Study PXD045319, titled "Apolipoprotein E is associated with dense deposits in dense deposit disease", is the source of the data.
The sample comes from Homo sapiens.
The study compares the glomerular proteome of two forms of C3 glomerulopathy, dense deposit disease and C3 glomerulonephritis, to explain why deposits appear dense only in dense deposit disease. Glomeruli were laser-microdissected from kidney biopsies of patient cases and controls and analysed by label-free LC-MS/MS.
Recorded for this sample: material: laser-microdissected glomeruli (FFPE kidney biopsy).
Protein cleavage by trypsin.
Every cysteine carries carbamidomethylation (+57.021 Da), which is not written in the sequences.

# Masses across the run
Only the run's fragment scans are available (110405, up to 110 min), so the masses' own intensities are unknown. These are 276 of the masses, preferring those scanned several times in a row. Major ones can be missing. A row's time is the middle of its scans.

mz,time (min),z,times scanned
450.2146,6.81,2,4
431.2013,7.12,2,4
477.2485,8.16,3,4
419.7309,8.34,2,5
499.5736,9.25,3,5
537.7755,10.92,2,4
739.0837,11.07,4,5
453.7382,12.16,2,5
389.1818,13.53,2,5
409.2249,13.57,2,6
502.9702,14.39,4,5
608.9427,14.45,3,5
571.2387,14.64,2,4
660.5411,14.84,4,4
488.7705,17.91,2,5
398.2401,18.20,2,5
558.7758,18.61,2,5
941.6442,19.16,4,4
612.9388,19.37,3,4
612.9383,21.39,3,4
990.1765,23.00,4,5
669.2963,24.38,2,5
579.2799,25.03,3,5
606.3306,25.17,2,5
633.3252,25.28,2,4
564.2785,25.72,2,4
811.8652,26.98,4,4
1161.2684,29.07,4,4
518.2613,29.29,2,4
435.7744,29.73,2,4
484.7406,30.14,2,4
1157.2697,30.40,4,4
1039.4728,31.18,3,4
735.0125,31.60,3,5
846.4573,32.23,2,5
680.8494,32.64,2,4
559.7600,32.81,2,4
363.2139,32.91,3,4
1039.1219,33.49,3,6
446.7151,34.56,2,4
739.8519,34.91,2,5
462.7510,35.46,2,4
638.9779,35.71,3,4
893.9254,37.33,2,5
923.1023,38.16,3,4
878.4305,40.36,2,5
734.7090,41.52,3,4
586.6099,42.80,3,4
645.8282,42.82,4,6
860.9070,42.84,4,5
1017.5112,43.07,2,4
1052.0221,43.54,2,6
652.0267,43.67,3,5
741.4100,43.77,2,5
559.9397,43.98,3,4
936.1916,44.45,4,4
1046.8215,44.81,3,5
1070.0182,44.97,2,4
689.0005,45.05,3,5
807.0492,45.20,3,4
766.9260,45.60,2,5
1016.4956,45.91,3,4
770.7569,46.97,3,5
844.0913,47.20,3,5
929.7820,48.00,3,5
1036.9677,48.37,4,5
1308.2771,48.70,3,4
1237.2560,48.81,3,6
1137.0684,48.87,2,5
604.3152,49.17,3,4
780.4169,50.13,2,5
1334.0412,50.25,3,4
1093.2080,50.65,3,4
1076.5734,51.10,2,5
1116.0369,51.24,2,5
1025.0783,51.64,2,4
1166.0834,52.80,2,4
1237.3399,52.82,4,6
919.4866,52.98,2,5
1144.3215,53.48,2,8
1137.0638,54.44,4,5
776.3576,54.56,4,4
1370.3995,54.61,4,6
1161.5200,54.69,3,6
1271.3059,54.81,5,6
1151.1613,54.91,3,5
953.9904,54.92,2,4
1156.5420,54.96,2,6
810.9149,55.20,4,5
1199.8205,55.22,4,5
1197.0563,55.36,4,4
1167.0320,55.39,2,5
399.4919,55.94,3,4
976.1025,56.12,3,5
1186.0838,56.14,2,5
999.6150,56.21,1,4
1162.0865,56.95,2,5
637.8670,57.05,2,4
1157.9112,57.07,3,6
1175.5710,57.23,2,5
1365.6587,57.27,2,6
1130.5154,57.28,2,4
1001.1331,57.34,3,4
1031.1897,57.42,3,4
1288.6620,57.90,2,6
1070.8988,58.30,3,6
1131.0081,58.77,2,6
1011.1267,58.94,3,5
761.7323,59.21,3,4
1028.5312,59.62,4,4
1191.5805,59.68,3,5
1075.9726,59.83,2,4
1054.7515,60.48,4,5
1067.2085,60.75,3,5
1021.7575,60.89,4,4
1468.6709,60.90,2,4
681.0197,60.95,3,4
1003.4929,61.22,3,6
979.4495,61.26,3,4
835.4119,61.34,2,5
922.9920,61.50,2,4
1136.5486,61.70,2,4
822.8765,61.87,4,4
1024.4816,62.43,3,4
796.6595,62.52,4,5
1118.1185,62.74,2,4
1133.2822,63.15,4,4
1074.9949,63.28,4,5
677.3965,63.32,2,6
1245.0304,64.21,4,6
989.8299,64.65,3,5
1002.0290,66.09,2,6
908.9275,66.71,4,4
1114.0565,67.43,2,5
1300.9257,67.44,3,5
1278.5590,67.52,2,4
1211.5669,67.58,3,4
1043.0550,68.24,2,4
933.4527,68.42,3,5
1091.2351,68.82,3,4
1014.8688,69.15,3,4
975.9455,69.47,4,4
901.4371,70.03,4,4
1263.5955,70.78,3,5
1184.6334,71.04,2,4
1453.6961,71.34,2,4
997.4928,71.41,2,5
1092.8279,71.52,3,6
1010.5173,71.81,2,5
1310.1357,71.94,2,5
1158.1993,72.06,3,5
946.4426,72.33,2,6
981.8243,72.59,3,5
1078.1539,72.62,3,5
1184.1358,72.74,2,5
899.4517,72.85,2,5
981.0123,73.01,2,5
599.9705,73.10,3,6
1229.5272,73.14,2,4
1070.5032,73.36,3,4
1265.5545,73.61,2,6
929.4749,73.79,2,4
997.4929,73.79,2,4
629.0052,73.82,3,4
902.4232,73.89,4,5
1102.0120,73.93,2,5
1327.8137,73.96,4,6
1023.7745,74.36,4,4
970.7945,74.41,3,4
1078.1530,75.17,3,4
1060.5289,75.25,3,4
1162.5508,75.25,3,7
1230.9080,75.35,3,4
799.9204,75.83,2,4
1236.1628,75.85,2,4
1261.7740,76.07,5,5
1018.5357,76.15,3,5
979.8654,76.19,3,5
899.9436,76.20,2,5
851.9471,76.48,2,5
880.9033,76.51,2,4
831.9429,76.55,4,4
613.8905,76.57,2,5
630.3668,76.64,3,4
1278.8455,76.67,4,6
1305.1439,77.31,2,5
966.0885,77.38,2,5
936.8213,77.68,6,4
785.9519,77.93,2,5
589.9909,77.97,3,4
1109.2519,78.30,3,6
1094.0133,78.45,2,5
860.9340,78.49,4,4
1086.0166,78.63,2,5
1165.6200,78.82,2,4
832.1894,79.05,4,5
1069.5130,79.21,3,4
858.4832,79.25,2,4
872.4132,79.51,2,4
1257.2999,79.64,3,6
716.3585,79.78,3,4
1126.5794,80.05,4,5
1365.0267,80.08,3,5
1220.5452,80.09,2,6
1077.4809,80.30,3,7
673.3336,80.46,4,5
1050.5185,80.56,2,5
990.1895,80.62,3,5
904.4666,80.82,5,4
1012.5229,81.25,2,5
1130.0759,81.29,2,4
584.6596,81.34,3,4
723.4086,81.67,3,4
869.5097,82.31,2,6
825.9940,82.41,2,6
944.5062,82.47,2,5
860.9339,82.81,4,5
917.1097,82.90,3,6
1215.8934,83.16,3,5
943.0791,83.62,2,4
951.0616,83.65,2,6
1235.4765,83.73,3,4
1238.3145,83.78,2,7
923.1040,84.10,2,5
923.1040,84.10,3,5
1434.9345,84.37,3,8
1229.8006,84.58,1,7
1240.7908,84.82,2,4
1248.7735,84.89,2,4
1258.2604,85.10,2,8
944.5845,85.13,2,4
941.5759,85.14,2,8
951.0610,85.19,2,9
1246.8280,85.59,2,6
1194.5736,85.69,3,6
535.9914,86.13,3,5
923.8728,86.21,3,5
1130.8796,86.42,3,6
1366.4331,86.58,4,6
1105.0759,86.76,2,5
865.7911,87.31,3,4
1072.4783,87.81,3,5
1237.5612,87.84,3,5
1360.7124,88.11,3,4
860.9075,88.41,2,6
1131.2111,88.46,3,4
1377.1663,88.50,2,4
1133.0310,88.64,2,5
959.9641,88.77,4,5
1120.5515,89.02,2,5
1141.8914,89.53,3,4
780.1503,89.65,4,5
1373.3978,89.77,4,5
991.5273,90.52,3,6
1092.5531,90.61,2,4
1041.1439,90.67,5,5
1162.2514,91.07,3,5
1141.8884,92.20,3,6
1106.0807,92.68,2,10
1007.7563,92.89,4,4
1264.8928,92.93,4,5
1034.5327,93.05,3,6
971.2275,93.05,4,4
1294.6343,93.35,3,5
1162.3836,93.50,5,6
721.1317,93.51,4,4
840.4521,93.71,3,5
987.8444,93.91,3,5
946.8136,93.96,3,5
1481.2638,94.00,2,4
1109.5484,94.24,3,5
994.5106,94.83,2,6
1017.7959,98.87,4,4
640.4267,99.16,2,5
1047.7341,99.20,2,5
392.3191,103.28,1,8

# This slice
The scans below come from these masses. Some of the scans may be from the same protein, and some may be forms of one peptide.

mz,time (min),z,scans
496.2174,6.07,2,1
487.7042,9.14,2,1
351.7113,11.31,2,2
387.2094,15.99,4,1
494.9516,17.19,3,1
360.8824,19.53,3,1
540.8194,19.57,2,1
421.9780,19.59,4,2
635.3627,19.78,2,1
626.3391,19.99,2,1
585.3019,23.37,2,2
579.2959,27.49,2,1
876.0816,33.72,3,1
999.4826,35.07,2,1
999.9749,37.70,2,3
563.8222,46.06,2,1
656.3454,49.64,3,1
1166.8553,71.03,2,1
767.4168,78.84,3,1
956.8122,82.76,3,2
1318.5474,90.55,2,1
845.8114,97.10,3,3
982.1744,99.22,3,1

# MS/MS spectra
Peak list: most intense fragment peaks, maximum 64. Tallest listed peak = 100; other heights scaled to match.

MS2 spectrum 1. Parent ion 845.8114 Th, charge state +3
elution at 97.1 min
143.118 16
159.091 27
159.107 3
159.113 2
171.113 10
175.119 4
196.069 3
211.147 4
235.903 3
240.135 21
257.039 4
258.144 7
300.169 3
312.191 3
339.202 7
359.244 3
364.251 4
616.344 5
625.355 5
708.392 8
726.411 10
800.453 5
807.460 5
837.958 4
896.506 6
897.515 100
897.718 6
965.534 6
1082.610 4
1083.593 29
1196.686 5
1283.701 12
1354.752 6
Best match: AVSVPLTLAETVASLWPALQELAR [almost certain, 99%]
Peak assignments: [(175.12, "y1"), (359.24, "y3"), (616.34, "y5"), (800.45, "y7"), (897.52, "y8"), (1083.59, "y9"), (1196.69, "y10"), (1283.70, "y11"), (1354.75, "y12"), (171.11, "b2"), (258.14, "b3"), (1082.61, "b11"), (240.14, "b3-H2O"), (339.20, "b4-H2O"), (143.12, "a2"), (211.15, "int. PL"), (300.17, "int. LW"), (312.19, "int. PLT"), (625.36, "int. PLTLAE"), (159.09, "imm. W")]

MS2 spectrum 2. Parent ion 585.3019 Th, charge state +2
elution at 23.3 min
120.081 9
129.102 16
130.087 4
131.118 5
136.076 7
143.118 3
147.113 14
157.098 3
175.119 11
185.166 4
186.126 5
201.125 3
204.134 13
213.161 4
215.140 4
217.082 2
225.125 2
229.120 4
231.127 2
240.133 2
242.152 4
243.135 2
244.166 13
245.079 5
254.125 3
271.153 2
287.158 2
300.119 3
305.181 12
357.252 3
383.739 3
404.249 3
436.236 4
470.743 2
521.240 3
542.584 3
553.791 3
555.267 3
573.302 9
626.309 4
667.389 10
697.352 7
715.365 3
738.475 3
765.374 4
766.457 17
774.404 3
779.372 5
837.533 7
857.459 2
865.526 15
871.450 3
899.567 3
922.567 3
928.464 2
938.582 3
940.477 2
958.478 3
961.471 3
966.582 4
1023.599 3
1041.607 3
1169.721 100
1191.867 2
Best match: no peptide assigned

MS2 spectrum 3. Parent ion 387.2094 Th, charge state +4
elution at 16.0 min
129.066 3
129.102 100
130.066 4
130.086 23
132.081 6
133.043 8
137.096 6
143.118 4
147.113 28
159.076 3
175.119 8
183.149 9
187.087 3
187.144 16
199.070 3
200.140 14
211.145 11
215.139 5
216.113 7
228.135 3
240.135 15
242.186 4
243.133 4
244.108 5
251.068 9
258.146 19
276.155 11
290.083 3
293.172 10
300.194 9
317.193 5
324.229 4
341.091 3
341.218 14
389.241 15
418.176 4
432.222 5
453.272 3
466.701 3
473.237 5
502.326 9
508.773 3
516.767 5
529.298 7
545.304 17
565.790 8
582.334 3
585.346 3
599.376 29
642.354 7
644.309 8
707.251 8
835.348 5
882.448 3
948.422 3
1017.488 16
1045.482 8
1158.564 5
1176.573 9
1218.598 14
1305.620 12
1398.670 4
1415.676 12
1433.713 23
Best match: KAKAWSDCPQ(deam)IIK [almost certain, 98%]
Peak assignments: [(147.11, "y1"), (187.14, "y3++"), (502.33, "y4"), (599.38, "y5"), (300.19, "y5++"), (1218.60, "y10"), (473.24, "y12+++"), (200.14, "b2"), (585.35, "b5"), (129.10, "y1-H2O"), (130.09, "y1-NH3"), (242.19, "y2-H2O"), (453.27, "int. PQ(deam)II"), (133.04, "imm. C(cam)")]

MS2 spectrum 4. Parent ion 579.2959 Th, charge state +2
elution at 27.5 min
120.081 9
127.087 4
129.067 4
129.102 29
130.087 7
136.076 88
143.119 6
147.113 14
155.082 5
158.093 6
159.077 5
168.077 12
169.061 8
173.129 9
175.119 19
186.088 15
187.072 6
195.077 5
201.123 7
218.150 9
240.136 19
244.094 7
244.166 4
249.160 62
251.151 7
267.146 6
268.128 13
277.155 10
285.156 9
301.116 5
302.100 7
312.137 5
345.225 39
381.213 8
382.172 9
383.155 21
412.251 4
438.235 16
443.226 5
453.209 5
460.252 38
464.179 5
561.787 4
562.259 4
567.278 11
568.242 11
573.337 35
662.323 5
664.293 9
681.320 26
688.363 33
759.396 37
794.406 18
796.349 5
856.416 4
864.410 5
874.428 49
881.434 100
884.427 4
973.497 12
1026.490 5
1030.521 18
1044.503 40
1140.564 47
Best match: IYSLNEGYAK [almost certain, 99%]
Peak assignments: [(147.11, "y1"), (218.15, "y2"), (381.21, "y3"), (438.24, "y4"), (567.28, "y5"), (681.32, "y6"), (794.41, "y7"), (881.43, "y8"), (1044.50, "y9"), (277.16, "b2"), (129.10, "y1-H2O"), (130.09, "y1-NH3"), (201.12, "y2-NH3"), (664.29, "y6-NH3"), (864.41, "y8-NH3"), (1026.49, "y9-H2O"), (249.16, "a2"), (159.08, "int. EG-CO"), (169.06, "int. EG-H2O"), (187.07, "int. EG"), (244.09, "int. NE"), (301.12, "int. NEG"), (464.18, "int. NEGY"), (136.08, "imm. Y")]

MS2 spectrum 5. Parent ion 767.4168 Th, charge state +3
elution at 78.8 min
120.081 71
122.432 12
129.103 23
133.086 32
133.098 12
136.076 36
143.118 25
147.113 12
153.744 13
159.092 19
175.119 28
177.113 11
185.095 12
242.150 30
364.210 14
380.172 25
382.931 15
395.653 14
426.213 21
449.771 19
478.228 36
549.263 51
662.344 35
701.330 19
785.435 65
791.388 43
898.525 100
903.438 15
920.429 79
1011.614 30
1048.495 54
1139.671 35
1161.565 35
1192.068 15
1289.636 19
Best match: LK(me)SLEAEILQLQEELASSER [about even, 55%]; else LKSLEAE(me)ILQLQEELASSER [less likely, 15%]; else LKSLE(me)AEILQLQEELASSER [less likely, 15%]; else another sequence or form [less likely, 15%]
The site of the modification is ambiguous.
Peak assignments, assuming the first: [(175.12, "y1"), (478.23, "y4"), (549.26, "y5"), (662.34, "y6"), (791.39, "y7"), (920.43, "y8"), (1048.50, "y9"), (1161.57, "y10"), (1289.64, "y11"), (785.44, "b7"), (898.53, "b8"), (449.77, "b8++"), (1011.61, "b9"), (1139.67, "b10"), (242.15, "int. LQ")]

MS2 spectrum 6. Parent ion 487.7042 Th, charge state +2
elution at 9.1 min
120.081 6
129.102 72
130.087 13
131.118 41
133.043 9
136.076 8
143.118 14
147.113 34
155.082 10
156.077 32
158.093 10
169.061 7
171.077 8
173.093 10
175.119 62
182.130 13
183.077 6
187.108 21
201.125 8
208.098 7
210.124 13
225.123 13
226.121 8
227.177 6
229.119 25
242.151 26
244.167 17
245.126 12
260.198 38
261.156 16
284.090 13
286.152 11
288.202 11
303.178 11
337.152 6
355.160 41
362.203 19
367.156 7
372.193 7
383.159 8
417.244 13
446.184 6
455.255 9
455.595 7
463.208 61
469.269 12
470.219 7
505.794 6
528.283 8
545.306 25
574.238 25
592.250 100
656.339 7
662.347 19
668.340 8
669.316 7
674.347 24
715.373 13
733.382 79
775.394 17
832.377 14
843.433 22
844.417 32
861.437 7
Best match: (pyro)-QGDVECQR [almost certain, 99%]
Peak assignments: [(175.12, "y1"), (303.18, "y2"), (463.21, "y3"), (592.25, "y4"), (169.06, "b2"), (284.09, "b3"), (383.16, "b4"), (158.09, "y1-NH3"), (286.15, "y2-NH3"), (446.18, "y3-NH3"), (574.24, "y4-H2O"), (355.16, "a4"), (133.04, "imm. C(cam)")]

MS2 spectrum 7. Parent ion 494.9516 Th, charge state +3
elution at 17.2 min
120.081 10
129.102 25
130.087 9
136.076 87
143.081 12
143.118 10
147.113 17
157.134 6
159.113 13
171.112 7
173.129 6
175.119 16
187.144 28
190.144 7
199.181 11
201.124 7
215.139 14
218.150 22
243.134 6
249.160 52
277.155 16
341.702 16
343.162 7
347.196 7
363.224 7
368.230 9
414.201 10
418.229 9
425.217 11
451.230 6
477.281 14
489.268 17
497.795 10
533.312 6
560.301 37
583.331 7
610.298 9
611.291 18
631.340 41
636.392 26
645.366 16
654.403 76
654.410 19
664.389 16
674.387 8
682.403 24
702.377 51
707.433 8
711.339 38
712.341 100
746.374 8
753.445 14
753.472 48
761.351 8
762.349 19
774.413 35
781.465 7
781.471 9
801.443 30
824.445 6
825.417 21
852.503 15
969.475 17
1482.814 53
Best match: GRKPGSVVAAAAAEAK [almost certain, 99%]
Peak assignments: [(147.11, "y1"), (218.15, "y2"), (347.20, "y3"), (418.23, "y4"), (489.27, "y5"), (560.30, "y6"), (631.34, "y7"), (702.38, "y8"), (801.44, "y9"), (583.33, "b6"), (682.40, "b7"), (341.70, "b7++"), (781.47, "b8"), (852.50, "b9"), (497.80, "b11++"), (533.31, "b12++"), (129.10, "y1-H2O"), (130.09, "y1-NH3"), (201.12, "y2-NH3"), (664.39, "b7-H2O"), (654.40, "a7"), (753.47, "a8"), (343.16, "int. AAAE")]

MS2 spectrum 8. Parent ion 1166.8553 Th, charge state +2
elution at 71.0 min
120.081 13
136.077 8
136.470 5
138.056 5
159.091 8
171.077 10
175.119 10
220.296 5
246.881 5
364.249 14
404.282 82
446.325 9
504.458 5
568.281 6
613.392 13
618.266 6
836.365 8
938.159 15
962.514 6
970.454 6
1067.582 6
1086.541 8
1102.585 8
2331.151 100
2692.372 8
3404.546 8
Best match: no reliable match

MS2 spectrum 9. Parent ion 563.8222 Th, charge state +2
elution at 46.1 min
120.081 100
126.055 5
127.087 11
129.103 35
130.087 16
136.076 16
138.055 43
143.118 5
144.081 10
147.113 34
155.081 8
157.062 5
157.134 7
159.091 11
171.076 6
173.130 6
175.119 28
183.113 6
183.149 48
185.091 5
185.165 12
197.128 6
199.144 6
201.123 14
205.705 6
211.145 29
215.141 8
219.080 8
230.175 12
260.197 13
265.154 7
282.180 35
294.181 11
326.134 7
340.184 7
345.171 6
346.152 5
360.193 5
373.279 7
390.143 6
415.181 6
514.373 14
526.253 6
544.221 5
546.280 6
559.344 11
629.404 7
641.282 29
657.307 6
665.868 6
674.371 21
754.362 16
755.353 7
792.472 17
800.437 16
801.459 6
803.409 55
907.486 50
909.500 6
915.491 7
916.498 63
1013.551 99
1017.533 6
Best match: LPLEDADIIK [almost certain, 99%]
Peak assignments: [(147.11, "y1"), (260.20, "y2"), (373.28, "y3"), (559.34, "y5"), (674.37, "y6"), (803.41, "y7"), (916.50, "y8"), (1013.55, "y9"), (211.15, "b2"), (754.36, "b7"), (129.10, "y1-H2O"), (130.09, "y1-NH3"), (183.15, "a2"), (340.18, "int. PLE"), (415.18, "int. DADI"), (526.25, "int. PLEDA")]

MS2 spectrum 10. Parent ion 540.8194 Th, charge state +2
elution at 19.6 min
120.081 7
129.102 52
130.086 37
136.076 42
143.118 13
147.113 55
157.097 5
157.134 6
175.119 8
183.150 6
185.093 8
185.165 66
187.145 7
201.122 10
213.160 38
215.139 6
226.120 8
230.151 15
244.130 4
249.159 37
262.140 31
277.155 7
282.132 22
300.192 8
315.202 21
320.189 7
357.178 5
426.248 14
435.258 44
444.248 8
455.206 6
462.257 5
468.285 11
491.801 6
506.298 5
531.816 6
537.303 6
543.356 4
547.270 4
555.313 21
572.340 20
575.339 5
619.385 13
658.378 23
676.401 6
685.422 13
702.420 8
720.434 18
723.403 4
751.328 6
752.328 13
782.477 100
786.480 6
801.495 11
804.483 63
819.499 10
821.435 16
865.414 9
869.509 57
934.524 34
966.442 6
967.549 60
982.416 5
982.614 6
Best match: LYKTLSEVK [almost certain, 99%]
Peak assignments: [(147.11, "y1"), (462.26, "y4"), (575.34, "y5"), (804.48, "y7"), (967.55, "y8"), (277.16, "b2"), (506.30, "b4"), (619.39, "b5"), (934.52, "b8"), (129.10, "y1-H2O"), (130.09, "y1-NH3"), (444.25, "y4-H2O"), (658.38, "y6-H2O"), (786.48, "y7-H2O"), (249.16, "a2"), (531.82, "parent-H2O++"), (136.08, "imm. Y")]

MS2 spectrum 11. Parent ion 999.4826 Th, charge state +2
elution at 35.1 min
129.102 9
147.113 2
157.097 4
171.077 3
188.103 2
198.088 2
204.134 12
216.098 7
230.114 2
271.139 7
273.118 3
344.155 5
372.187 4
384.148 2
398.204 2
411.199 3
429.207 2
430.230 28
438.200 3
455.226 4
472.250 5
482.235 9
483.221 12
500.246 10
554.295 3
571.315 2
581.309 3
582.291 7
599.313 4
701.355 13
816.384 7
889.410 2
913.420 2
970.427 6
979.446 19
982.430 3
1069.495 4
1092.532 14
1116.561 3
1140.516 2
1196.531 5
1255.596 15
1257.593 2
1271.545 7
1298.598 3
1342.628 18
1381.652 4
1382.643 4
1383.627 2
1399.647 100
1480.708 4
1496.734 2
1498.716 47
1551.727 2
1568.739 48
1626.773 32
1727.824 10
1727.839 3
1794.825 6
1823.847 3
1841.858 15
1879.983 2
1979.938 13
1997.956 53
Best match: GVNTGAVGSYIYDRDPEGK [almost certain, 99%]
Peak assignments: [(147.11, "y1"), (204.13, "y2"), (430.23, "y4"), (701.36, "y6"), (816.38, "y7"), (979.45, "y8"), (1092.53, "y9"), (1255.60, "y10"), (1342.63, "y11"), (1399.65, "y12"), (1498.72, "y13"), (1626.77, "y15"), (1727.82, "y16"), (1841.86, "y17"), (157.10, "b2"), (271.14, "b3"), (372.19, "b4"), (429.21, "b5"), (500.25, "b6"), (599.31, "b7"), (1568.74, "b15"), (1794.83, "b17"), (1480.71, "y13-H2O"), (1823.85, "y17-H2O"), (411.20, "b5-H2O"), (482.24, "b6-H2O"), (483.22, "b6-NH3"), (581.31, "b7-H2O"), (582.29, "b7-NH3"), (889.41, "b10-NH3"), (129.10, "a2"), (472.25, "a6"), (571.32, "a7"), (1997.96, "parent"), (188.10, "int. NT-CO"), (198.09, "int. NT-H2O"), (216.10, "int. NT"), (230.11, "int. TGA"), (273.12, "int. NTG"), (344.16, "int. NTGA")]

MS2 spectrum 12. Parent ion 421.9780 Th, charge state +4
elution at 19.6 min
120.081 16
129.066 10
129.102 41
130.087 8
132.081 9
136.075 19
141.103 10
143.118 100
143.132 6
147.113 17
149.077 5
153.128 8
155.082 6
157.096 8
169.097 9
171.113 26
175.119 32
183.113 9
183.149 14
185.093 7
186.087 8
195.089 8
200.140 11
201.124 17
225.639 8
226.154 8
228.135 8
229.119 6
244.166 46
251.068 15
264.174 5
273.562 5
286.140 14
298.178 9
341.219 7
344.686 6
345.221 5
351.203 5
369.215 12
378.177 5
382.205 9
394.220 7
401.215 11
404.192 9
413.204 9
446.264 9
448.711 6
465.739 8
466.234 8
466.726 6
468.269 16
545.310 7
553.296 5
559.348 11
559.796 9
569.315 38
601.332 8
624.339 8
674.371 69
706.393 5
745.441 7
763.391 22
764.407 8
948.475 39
Best match: APLSPTGLGQGHTGHVR [almost certain, 99%]
Peak assignments: [(175.12, "y1"), (468.27, "y4"), (569.32, "y5"), (763.39, "y7"), (382.21, "y7++"), (948.48, "y9"), (559.80, "y11++"), (169.10, "b2"), (369.22, "b4"), (624.34, "b7"), (394.22, "y3-NH3"), (344.69, "y6-H2O++"), (465.74, "y9-H2O++"), (466.23, "y9-NH3++"), (264.17, "b3-H2O"), (351.20, "b4-H2O"), (141.10, "a2"), (341.22, "a4"), (228.14, "int. GLG"), (298.18, "int. PLS"), (553.30, "int. PLSPTG")]
Likely co-fragmented peptide: AVDITTPK [z=2] - y1 147.11, b2 171.11, y2 244.17, b3 286.14, y4 446.26, y5 559.35, y6 674.37

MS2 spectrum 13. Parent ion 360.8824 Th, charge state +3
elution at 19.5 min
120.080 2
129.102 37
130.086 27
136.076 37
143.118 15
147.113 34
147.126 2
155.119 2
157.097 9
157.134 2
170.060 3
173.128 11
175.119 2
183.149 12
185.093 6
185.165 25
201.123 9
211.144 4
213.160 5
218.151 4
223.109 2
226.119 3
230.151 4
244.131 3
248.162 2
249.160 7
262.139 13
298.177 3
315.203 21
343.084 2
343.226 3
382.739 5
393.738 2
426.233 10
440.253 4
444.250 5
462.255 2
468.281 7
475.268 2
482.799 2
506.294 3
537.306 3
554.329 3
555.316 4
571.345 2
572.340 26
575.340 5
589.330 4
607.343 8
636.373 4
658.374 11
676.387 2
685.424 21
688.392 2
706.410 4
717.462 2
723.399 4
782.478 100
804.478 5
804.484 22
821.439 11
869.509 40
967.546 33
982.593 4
The same neutral mass as scan 10, at another charge and at about the same time. Recurring here: scan 10's b4, y1, y4, y5, y7 and y8.
Best match: LYKTLSEVK [almost certain, 99%]
Peak assignments: [(147.11, "y1"), (462.26, "y4"), (575.34, "y5"), (676.39, "y6"), (804.48, "y7"), (967.55, "y8"), (506.29, "b4"), (706.41, "b6"), (129.10, "y1-H2O"), (130.09, "y1-NH3"), (658.37, "y6-H2O"), (393.74, "y7-H2O++"), (475.27, "y8-H2O++"), (249.16, "a2"), (136.08, "imm. Y")]

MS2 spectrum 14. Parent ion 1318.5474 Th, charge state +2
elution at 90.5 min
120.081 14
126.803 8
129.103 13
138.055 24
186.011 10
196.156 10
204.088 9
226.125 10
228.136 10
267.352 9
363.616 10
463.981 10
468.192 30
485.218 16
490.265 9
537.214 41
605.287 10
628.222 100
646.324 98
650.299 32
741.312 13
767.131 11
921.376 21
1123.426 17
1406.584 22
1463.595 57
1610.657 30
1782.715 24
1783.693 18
Best match: CPIN(-nh3)CLLGDFGPWSDCDPCIEK [less likely, 35%]; else another sequence or form [more likely than not, 65%]
Peak assignments: [(646.32, "y5"), (921.38, "y7"), (1123.43, "y9"), (1406.58, "y11"), (1463.60, "y12"), (1610.66, "y13"), (1782.72, "y15"), (468.19, "b4"), (628.22, "b5"), (741.31, "b6"), (129.10, "y1-H2O"), (120.08, "imm. F")]

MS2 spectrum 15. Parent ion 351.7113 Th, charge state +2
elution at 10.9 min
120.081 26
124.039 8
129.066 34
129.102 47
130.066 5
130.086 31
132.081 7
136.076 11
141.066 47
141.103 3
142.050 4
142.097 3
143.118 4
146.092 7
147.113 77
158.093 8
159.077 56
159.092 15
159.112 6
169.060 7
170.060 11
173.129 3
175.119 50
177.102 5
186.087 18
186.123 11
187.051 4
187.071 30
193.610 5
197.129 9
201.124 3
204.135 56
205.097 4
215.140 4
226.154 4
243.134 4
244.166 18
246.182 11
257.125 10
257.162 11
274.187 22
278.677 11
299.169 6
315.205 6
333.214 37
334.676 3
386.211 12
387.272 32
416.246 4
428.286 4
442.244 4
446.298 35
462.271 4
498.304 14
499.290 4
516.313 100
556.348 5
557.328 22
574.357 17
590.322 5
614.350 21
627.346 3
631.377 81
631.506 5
Best match: AGQLSVK [almost certain, 99%]
Peak assignments: [(147.11, "y1"), (246.18, "y2"), (333.21, "y3"), (446.30, "y4"), (574.36, "y5"), (631.38, "y6"), (129.07, "b2"), (257.13, "b3"), (129.10, "y1-H2O"), (130.09, "y1-NH3"), (315.21, "y3-H2O"), (428.29, "y4-H2O"), (215.14, "y4-NH3++"), (556.35, "y5-H2O"), (557.33, "y5-NH3"), (278.68, "y5-H2O++"), (614.35, "y6-NH3"), (299.17, "int. GQL")]

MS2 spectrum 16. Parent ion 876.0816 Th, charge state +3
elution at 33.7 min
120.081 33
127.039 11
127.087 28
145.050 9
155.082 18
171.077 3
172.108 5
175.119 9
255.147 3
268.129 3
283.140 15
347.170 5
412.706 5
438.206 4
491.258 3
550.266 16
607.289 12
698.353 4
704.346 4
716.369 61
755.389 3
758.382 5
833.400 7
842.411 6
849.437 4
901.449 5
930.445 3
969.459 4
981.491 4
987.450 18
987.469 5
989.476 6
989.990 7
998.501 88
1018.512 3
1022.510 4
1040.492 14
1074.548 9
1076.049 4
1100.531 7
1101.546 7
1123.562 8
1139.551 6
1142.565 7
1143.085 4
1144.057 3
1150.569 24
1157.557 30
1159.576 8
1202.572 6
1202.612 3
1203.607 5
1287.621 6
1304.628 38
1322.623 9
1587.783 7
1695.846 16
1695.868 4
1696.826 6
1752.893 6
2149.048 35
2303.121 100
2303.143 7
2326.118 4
Best match: KFPEDGSAPYGARYVGSM(ox)VADVHR selected as M+1 [about even, 45%]; else another sequence or form [about even, 55%]
Peak assignments: [(175.12, "y1"), (930.45, "y8"), (987.47, "y9"), (1696.83, "y15"), (1157.56, "b22++"), (969.46, "y9-H2O"), (758.38, "y14-H2O++"), (120.08, "imm. F")]

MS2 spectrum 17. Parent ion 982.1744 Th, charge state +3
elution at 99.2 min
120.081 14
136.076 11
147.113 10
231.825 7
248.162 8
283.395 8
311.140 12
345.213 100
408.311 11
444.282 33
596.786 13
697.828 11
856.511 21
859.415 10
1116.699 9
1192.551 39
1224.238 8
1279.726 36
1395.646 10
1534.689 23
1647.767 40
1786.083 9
Best match: TPDTPFSLFEGMAGTIYFLADLLVPTK [highly likely, 90%]
Peak assignments: [(147.11, "y1"), (248.16, "y2"), (345.21, "y3"), (444.28, "y4"), (856.51, "y8"), (1279.73, "y11"), (859.42, "b8"), (1192.55, "b11"), (1534.69, "b15-H2O"), (1647.77, "b16-H2O"), (311.14, "int. YF"), (120.08, "imm. F"), (136.08, "imm. Y")]

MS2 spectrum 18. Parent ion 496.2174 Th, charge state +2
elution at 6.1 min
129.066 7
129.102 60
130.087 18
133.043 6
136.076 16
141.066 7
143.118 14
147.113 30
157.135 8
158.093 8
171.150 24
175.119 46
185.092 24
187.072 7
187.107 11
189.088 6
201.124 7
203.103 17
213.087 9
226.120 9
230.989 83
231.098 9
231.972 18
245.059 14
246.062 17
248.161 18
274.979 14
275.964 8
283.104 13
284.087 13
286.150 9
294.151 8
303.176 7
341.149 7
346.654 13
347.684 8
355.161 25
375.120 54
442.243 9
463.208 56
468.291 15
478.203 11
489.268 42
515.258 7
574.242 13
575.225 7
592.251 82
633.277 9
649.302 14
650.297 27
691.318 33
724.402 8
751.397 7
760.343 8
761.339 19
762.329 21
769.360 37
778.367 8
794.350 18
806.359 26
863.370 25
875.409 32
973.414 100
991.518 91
Relative to scan 6, the neutral mass is about 17.03 Da heavier. Shared peaks include that scan's y1, y2, y3 and y4.
Best match: QGDVECQR [almost certain, 99%]
Peak assignments: [(175.12, "y1"), (303.18, "y2"), (463.21, "y3"), (592.25, "y4"), (691.32, "y5"), (863.37, "y7"), (286.15, "y2-NH3"), (574.24, "y4-H2O"), (575.23, "y4-NH3"), (283.10, "b3-H2O"), (284.09, "b3-NH3"), (158.09, "a2"), (133.04, "imm. C(cam)")]

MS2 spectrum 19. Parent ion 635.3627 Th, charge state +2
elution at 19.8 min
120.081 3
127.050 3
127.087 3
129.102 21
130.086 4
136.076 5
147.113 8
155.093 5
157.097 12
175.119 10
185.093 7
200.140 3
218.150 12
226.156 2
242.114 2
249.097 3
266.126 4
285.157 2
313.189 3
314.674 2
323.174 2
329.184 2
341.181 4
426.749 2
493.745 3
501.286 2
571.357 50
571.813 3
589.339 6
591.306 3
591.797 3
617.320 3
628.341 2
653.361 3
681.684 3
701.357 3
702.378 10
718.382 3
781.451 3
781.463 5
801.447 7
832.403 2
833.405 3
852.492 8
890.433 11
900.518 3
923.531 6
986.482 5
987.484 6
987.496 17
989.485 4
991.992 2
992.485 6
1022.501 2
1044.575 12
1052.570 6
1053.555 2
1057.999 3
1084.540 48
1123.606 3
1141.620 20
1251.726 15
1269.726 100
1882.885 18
Relative to scan 7, the neutral mass is about 213.12 Da lighter. Recurring here: scan 7's y1, y2, y8 and y9. Shifted by that mass, divided by the ion's charge: scan 7's b12++ to 426.75 (b10++ here).
Best match: KPGSVVAAAAAEAK [almost certain, 99%]
Peak assignments: [(147.11, "y1"), (218.15, "y2"), (702.38, "y8"), (801.45, "y9"), (900.52, "y10"), (1044.58, "y12"), (1141.62, "y13"), (226.16, "b2"), (781.45, "b9"), (852.49, "b10"), (426.75, "b10++"), (923.53, "b11"), (1052.57, "b12"), (1123.61, "b13"), (129.10, "y1-H2O"), (130.09, "y1-NH3"), (200.14, "y2-H2O"), (329.18, "y3-H2O"), (242.11, "int. PGS"), (285.16, "int. AAAA"), (313.19, "int. VAAA"), (341.18, "int. PGSV")]

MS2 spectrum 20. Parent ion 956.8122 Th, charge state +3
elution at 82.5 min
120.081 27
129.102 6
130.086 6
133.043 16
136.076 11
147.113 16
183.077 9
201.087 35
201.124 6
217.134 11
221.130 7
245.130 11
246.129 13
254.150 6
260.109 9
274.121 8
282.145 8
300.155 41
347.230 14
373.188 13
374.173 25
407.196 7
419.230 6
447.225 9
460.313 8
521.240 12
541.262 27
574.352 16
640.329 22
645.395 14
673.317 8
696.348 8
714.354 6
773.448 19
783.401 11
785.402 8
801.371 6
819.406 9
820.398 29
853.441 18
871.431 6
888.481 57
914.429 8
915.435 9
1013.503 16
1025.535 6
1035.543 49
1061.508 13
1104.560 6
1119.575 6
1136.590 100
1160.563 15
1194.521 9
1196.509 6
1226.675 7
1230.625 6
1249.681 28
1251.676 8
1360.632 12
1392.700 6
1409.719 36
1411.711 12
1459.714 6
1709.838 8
Best match: EAVFPFQ(deam)PGSVAEVCITFDQANLTVK [highly likely, 85%]; else another sequence or form [less likely, 15%]
Peak assignments: [(147.11, "y1"), (347.23, "y3"), (460.31, "y4"), (574.35, "y5"), (645.40, "y6"), (773.45, "y7"), (888.48, "y8"), (1035.54, "y9"), (1136.59, "y10"), (1249.68, "y11"), (1409.72, "y12"), (819.41, "y14++"), (201.09, "b2"), (300.16, "b3"), (447.23, "b4"), (820.40, "b7"), (1061.51, "b10"), (1160.56, "b11"), (1360.63, "b13"), (1459.71, "b14"), (129.10, "y1-H2O"), (130.09, "y1-NH3"), (1119.58, "y10-NH3"), (1392.70, "y12-NH3"), (696.35, "y12-H2O++"), (183.08, "b2-H2O"), (282.15, "b3-H2O"), (419.23, "a4"), (201.12, "int. TV"), (217.13, "int. FP-CO"), (245.13, "int. FP"), (246.13, "int. CI-CO"), (260.11, "int. VC"), (274.12, "int. CI"), (373.19, "int. VCI"), (374.17, "int. PFQ(deam)"), (521.24, "int. FPFQ(deam)"), (541.26, "int. PGSVAE"), (120.08, "imm. F"), (133.04, "imm. C(cam)")]

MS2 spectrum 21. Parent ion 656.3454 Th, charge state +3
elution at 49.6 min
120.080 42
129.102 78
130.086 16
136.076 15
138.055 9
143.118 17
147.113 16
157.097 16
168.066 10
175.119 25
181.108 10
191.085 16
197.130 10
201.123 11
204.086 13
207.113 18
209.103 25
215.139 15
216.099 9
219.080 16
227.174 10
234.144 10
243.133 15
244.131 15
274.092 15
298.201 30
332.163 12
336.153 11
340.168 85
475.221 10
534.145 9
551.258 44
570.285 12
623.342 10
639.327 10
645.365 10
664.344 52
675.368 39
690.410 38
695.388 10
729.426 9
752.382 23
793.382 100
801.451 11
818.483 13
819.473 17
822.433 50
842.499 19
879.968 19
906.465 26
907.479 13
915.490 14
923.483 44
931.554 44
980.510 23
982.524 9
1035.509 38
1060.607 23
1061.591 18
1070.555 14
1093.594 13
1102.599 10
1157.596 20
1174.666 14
Best match: none found

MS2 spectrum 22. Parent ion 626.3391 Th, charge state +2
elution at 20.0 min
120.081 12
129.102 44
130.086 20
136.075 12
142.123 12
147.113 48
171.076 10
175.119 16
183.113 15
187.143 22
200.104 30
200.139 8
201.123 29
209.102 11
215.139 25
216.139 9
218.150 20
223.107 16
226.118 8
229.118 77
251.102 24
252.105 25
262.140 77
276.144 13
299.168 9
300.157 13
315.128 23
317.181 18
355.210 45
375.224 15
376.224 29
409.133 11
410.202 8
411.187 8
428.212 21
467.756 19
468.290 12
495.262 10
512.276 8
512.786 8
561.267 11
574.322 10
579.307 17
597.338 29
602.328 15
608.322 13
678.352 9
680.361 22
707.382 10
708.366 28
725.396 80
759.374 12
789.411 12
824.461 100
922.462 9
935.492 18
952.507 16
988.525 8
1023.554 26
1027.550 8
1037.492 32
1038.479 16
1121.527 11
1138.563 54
Best match: LDAQVQELHAK [almost certain, 99%]
Peak assignments: [(147.11, "y1"), (218.15, "y2"), (355.21, "y3"), (468.29, "y4"), (597.34, "y5"), (299.17, "y5++"), (725.40, "y6"), (824.46, "y7"), (952.51, "y8"), (1023.55, "y9"), (512.28, "y9++"), (1138.56, "y10"), (229.12, "b2"), (300.16, "b3"), (428.21, "b4"), (129.10, "y1-H2O"), (130.09, "y1-NH3"), (200.14, "y2-H2O"), (707.38, "y6-H2O"), (708.37, "y6-NH3"), (935.49, "y8-NH3"), (467.76, "y8-H2O++"), (410.20, "b4-H2O"), (411.19, "b4-NH3"), (201.12, "a2"), (200.10, "int. AQ"), (209.10, "int. HA"), (315.13, "int. DAQ")]

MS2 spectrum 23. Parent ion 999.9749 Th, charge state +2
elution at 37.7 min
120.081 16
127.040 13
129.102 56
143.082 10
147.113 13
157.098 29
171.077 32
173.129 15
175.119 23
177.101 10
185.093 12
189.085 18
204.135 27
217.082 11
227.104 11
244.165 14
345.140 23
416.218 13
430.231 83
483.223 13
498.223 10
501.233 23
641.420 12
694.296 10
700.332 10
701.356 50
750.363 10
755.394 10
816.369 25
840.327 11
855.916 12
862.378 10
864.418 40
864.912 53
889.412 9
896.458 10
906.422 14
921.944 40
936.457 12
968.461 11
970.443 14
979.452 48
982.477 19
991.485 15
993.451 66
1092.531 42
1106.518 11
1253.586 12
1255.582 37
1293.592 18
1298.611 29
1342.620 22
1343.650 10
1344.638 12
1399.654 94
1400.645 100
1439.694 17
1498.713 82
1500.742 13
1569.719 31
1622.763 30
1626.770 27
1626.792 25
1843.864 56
Compared with scan 11, the neutral mass is about 0.98 Da heavier. Shared peaks include that scan's y6, y8, y9, y10, y11, y12, y13 and y15. Shifted by that mass: scan 11's b6 to 501.23, b15 to 1569.72.
Best match: GVN(deam)TGAVGSYIYDRDPEGK [almost certain, 98%]
Peak assignments: [(147.11, "y1"), (204.14, "y2"), (430.23, "y4"), (701.36, "y6"), (979.45, "y8"), (1092.53, "y9"), (1255.58, "y10"), (1342.62, "y11"), (1399.65, "y12"), (700.33, "y12++"), (1498.71, "y13"), (1626.77, "y15"), (864.42, "y16++"), (921.94, "y17++"), (157.10, "b2"), (501.23, "b6"), (1298.61, "b13"), (1569.72, "b15"), (855.92, "y16-NH3++"), (483.22, "b6-H2O"), (889.41, "b10-H2O"), (129.10, "a2"), (217.08, "int. N(deam)T"), (227.10, "int. PE"), (345.14, "int. N(deam)TGA"), (864.91, "y16++ M+1"), (1400.65, "y12 M+1")]

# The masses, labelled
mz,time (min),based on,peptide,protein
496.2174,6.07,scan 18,QGDVECQR,C6
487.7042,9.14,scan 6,(pyro)-QGDVECQR,C6
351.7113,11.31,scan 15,AGQLSVK,C8G
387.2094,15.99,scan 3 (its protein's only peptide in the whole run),KAKAWSDCPQ(deam)IIK,CRACD (rests on one peptide)
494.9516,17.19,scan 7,GRKPGSVVAAAAAEAK,MECP2
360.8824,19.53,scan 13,LYKTLSEVK,UTRN
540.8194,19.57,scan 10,LYKTLSEVK,UTRN
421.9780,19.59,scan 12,APLSPTGLGQGHTGHVR,ARHGEF17
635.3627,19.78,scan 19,KPGSVVAAAAAEAK,MECP2
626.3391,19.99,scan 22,LDAQVQELHAK,MYH10
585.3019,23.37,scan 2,unknown,-
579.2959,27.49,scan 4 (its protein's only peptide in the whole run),IYSLNEGYAK,FBP2 (rests on one peptide)
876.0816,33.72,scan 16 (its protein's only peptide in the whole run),KFPEDGSAPYGARYVGSM(ox)VADVHR selected as M+1 (only a guess),"FBP2, if the peptide is right (rests on one peptide)"
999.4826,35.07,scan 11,GVNTGAVGSYIYDRDPEGK,CRIP2
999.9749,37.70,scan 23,GVN(deam)TGAVGSYIYDRDPEGK,CRIP2
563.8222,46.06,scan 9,LPLEDADIIK,ARHGEF17
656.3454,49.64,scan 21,unknown,-
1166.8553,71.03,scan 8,unknown,-
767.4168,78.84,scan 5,LK(me)SLEAEILQLQEELASSER (site uncertain),MYH10
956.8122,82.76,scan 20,EAVFPFQ(deam)PGSVAEVCITFDQANLTVK,LGALS1
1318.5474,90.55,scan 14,CPIN(-nh3)CLLGDFGPWSDCDPCIEK (only a guess),"C6, if the peptide is right"
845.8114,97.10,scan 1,AVSVPLTLAETVASLWPALQELAR,FTCD
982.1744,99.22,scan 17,TPDTPFSLFEGMAGTIYFLADLLVPTK,LANCL1

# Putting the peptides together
- Scans 5 and 22: 2 peptides of Myosin-10 (MYH10, P35580). These scans cover residues 1257-1267 and 1682-1701 of its 1976 residues.
- Scans 7 and 19: 2 peptides of Methyl-CpG-binding protein 2 (MECP2, P51608). These scans cover residues 269-284 of its 486 residues.
- Scans 9 and 12: 2 peptides of Rho guanine nucleotide exchange factor 17 (ARHGEF17, Q96PE2). These scans cover residues 1353-1362 and 1958-1974 of its 2063 residues.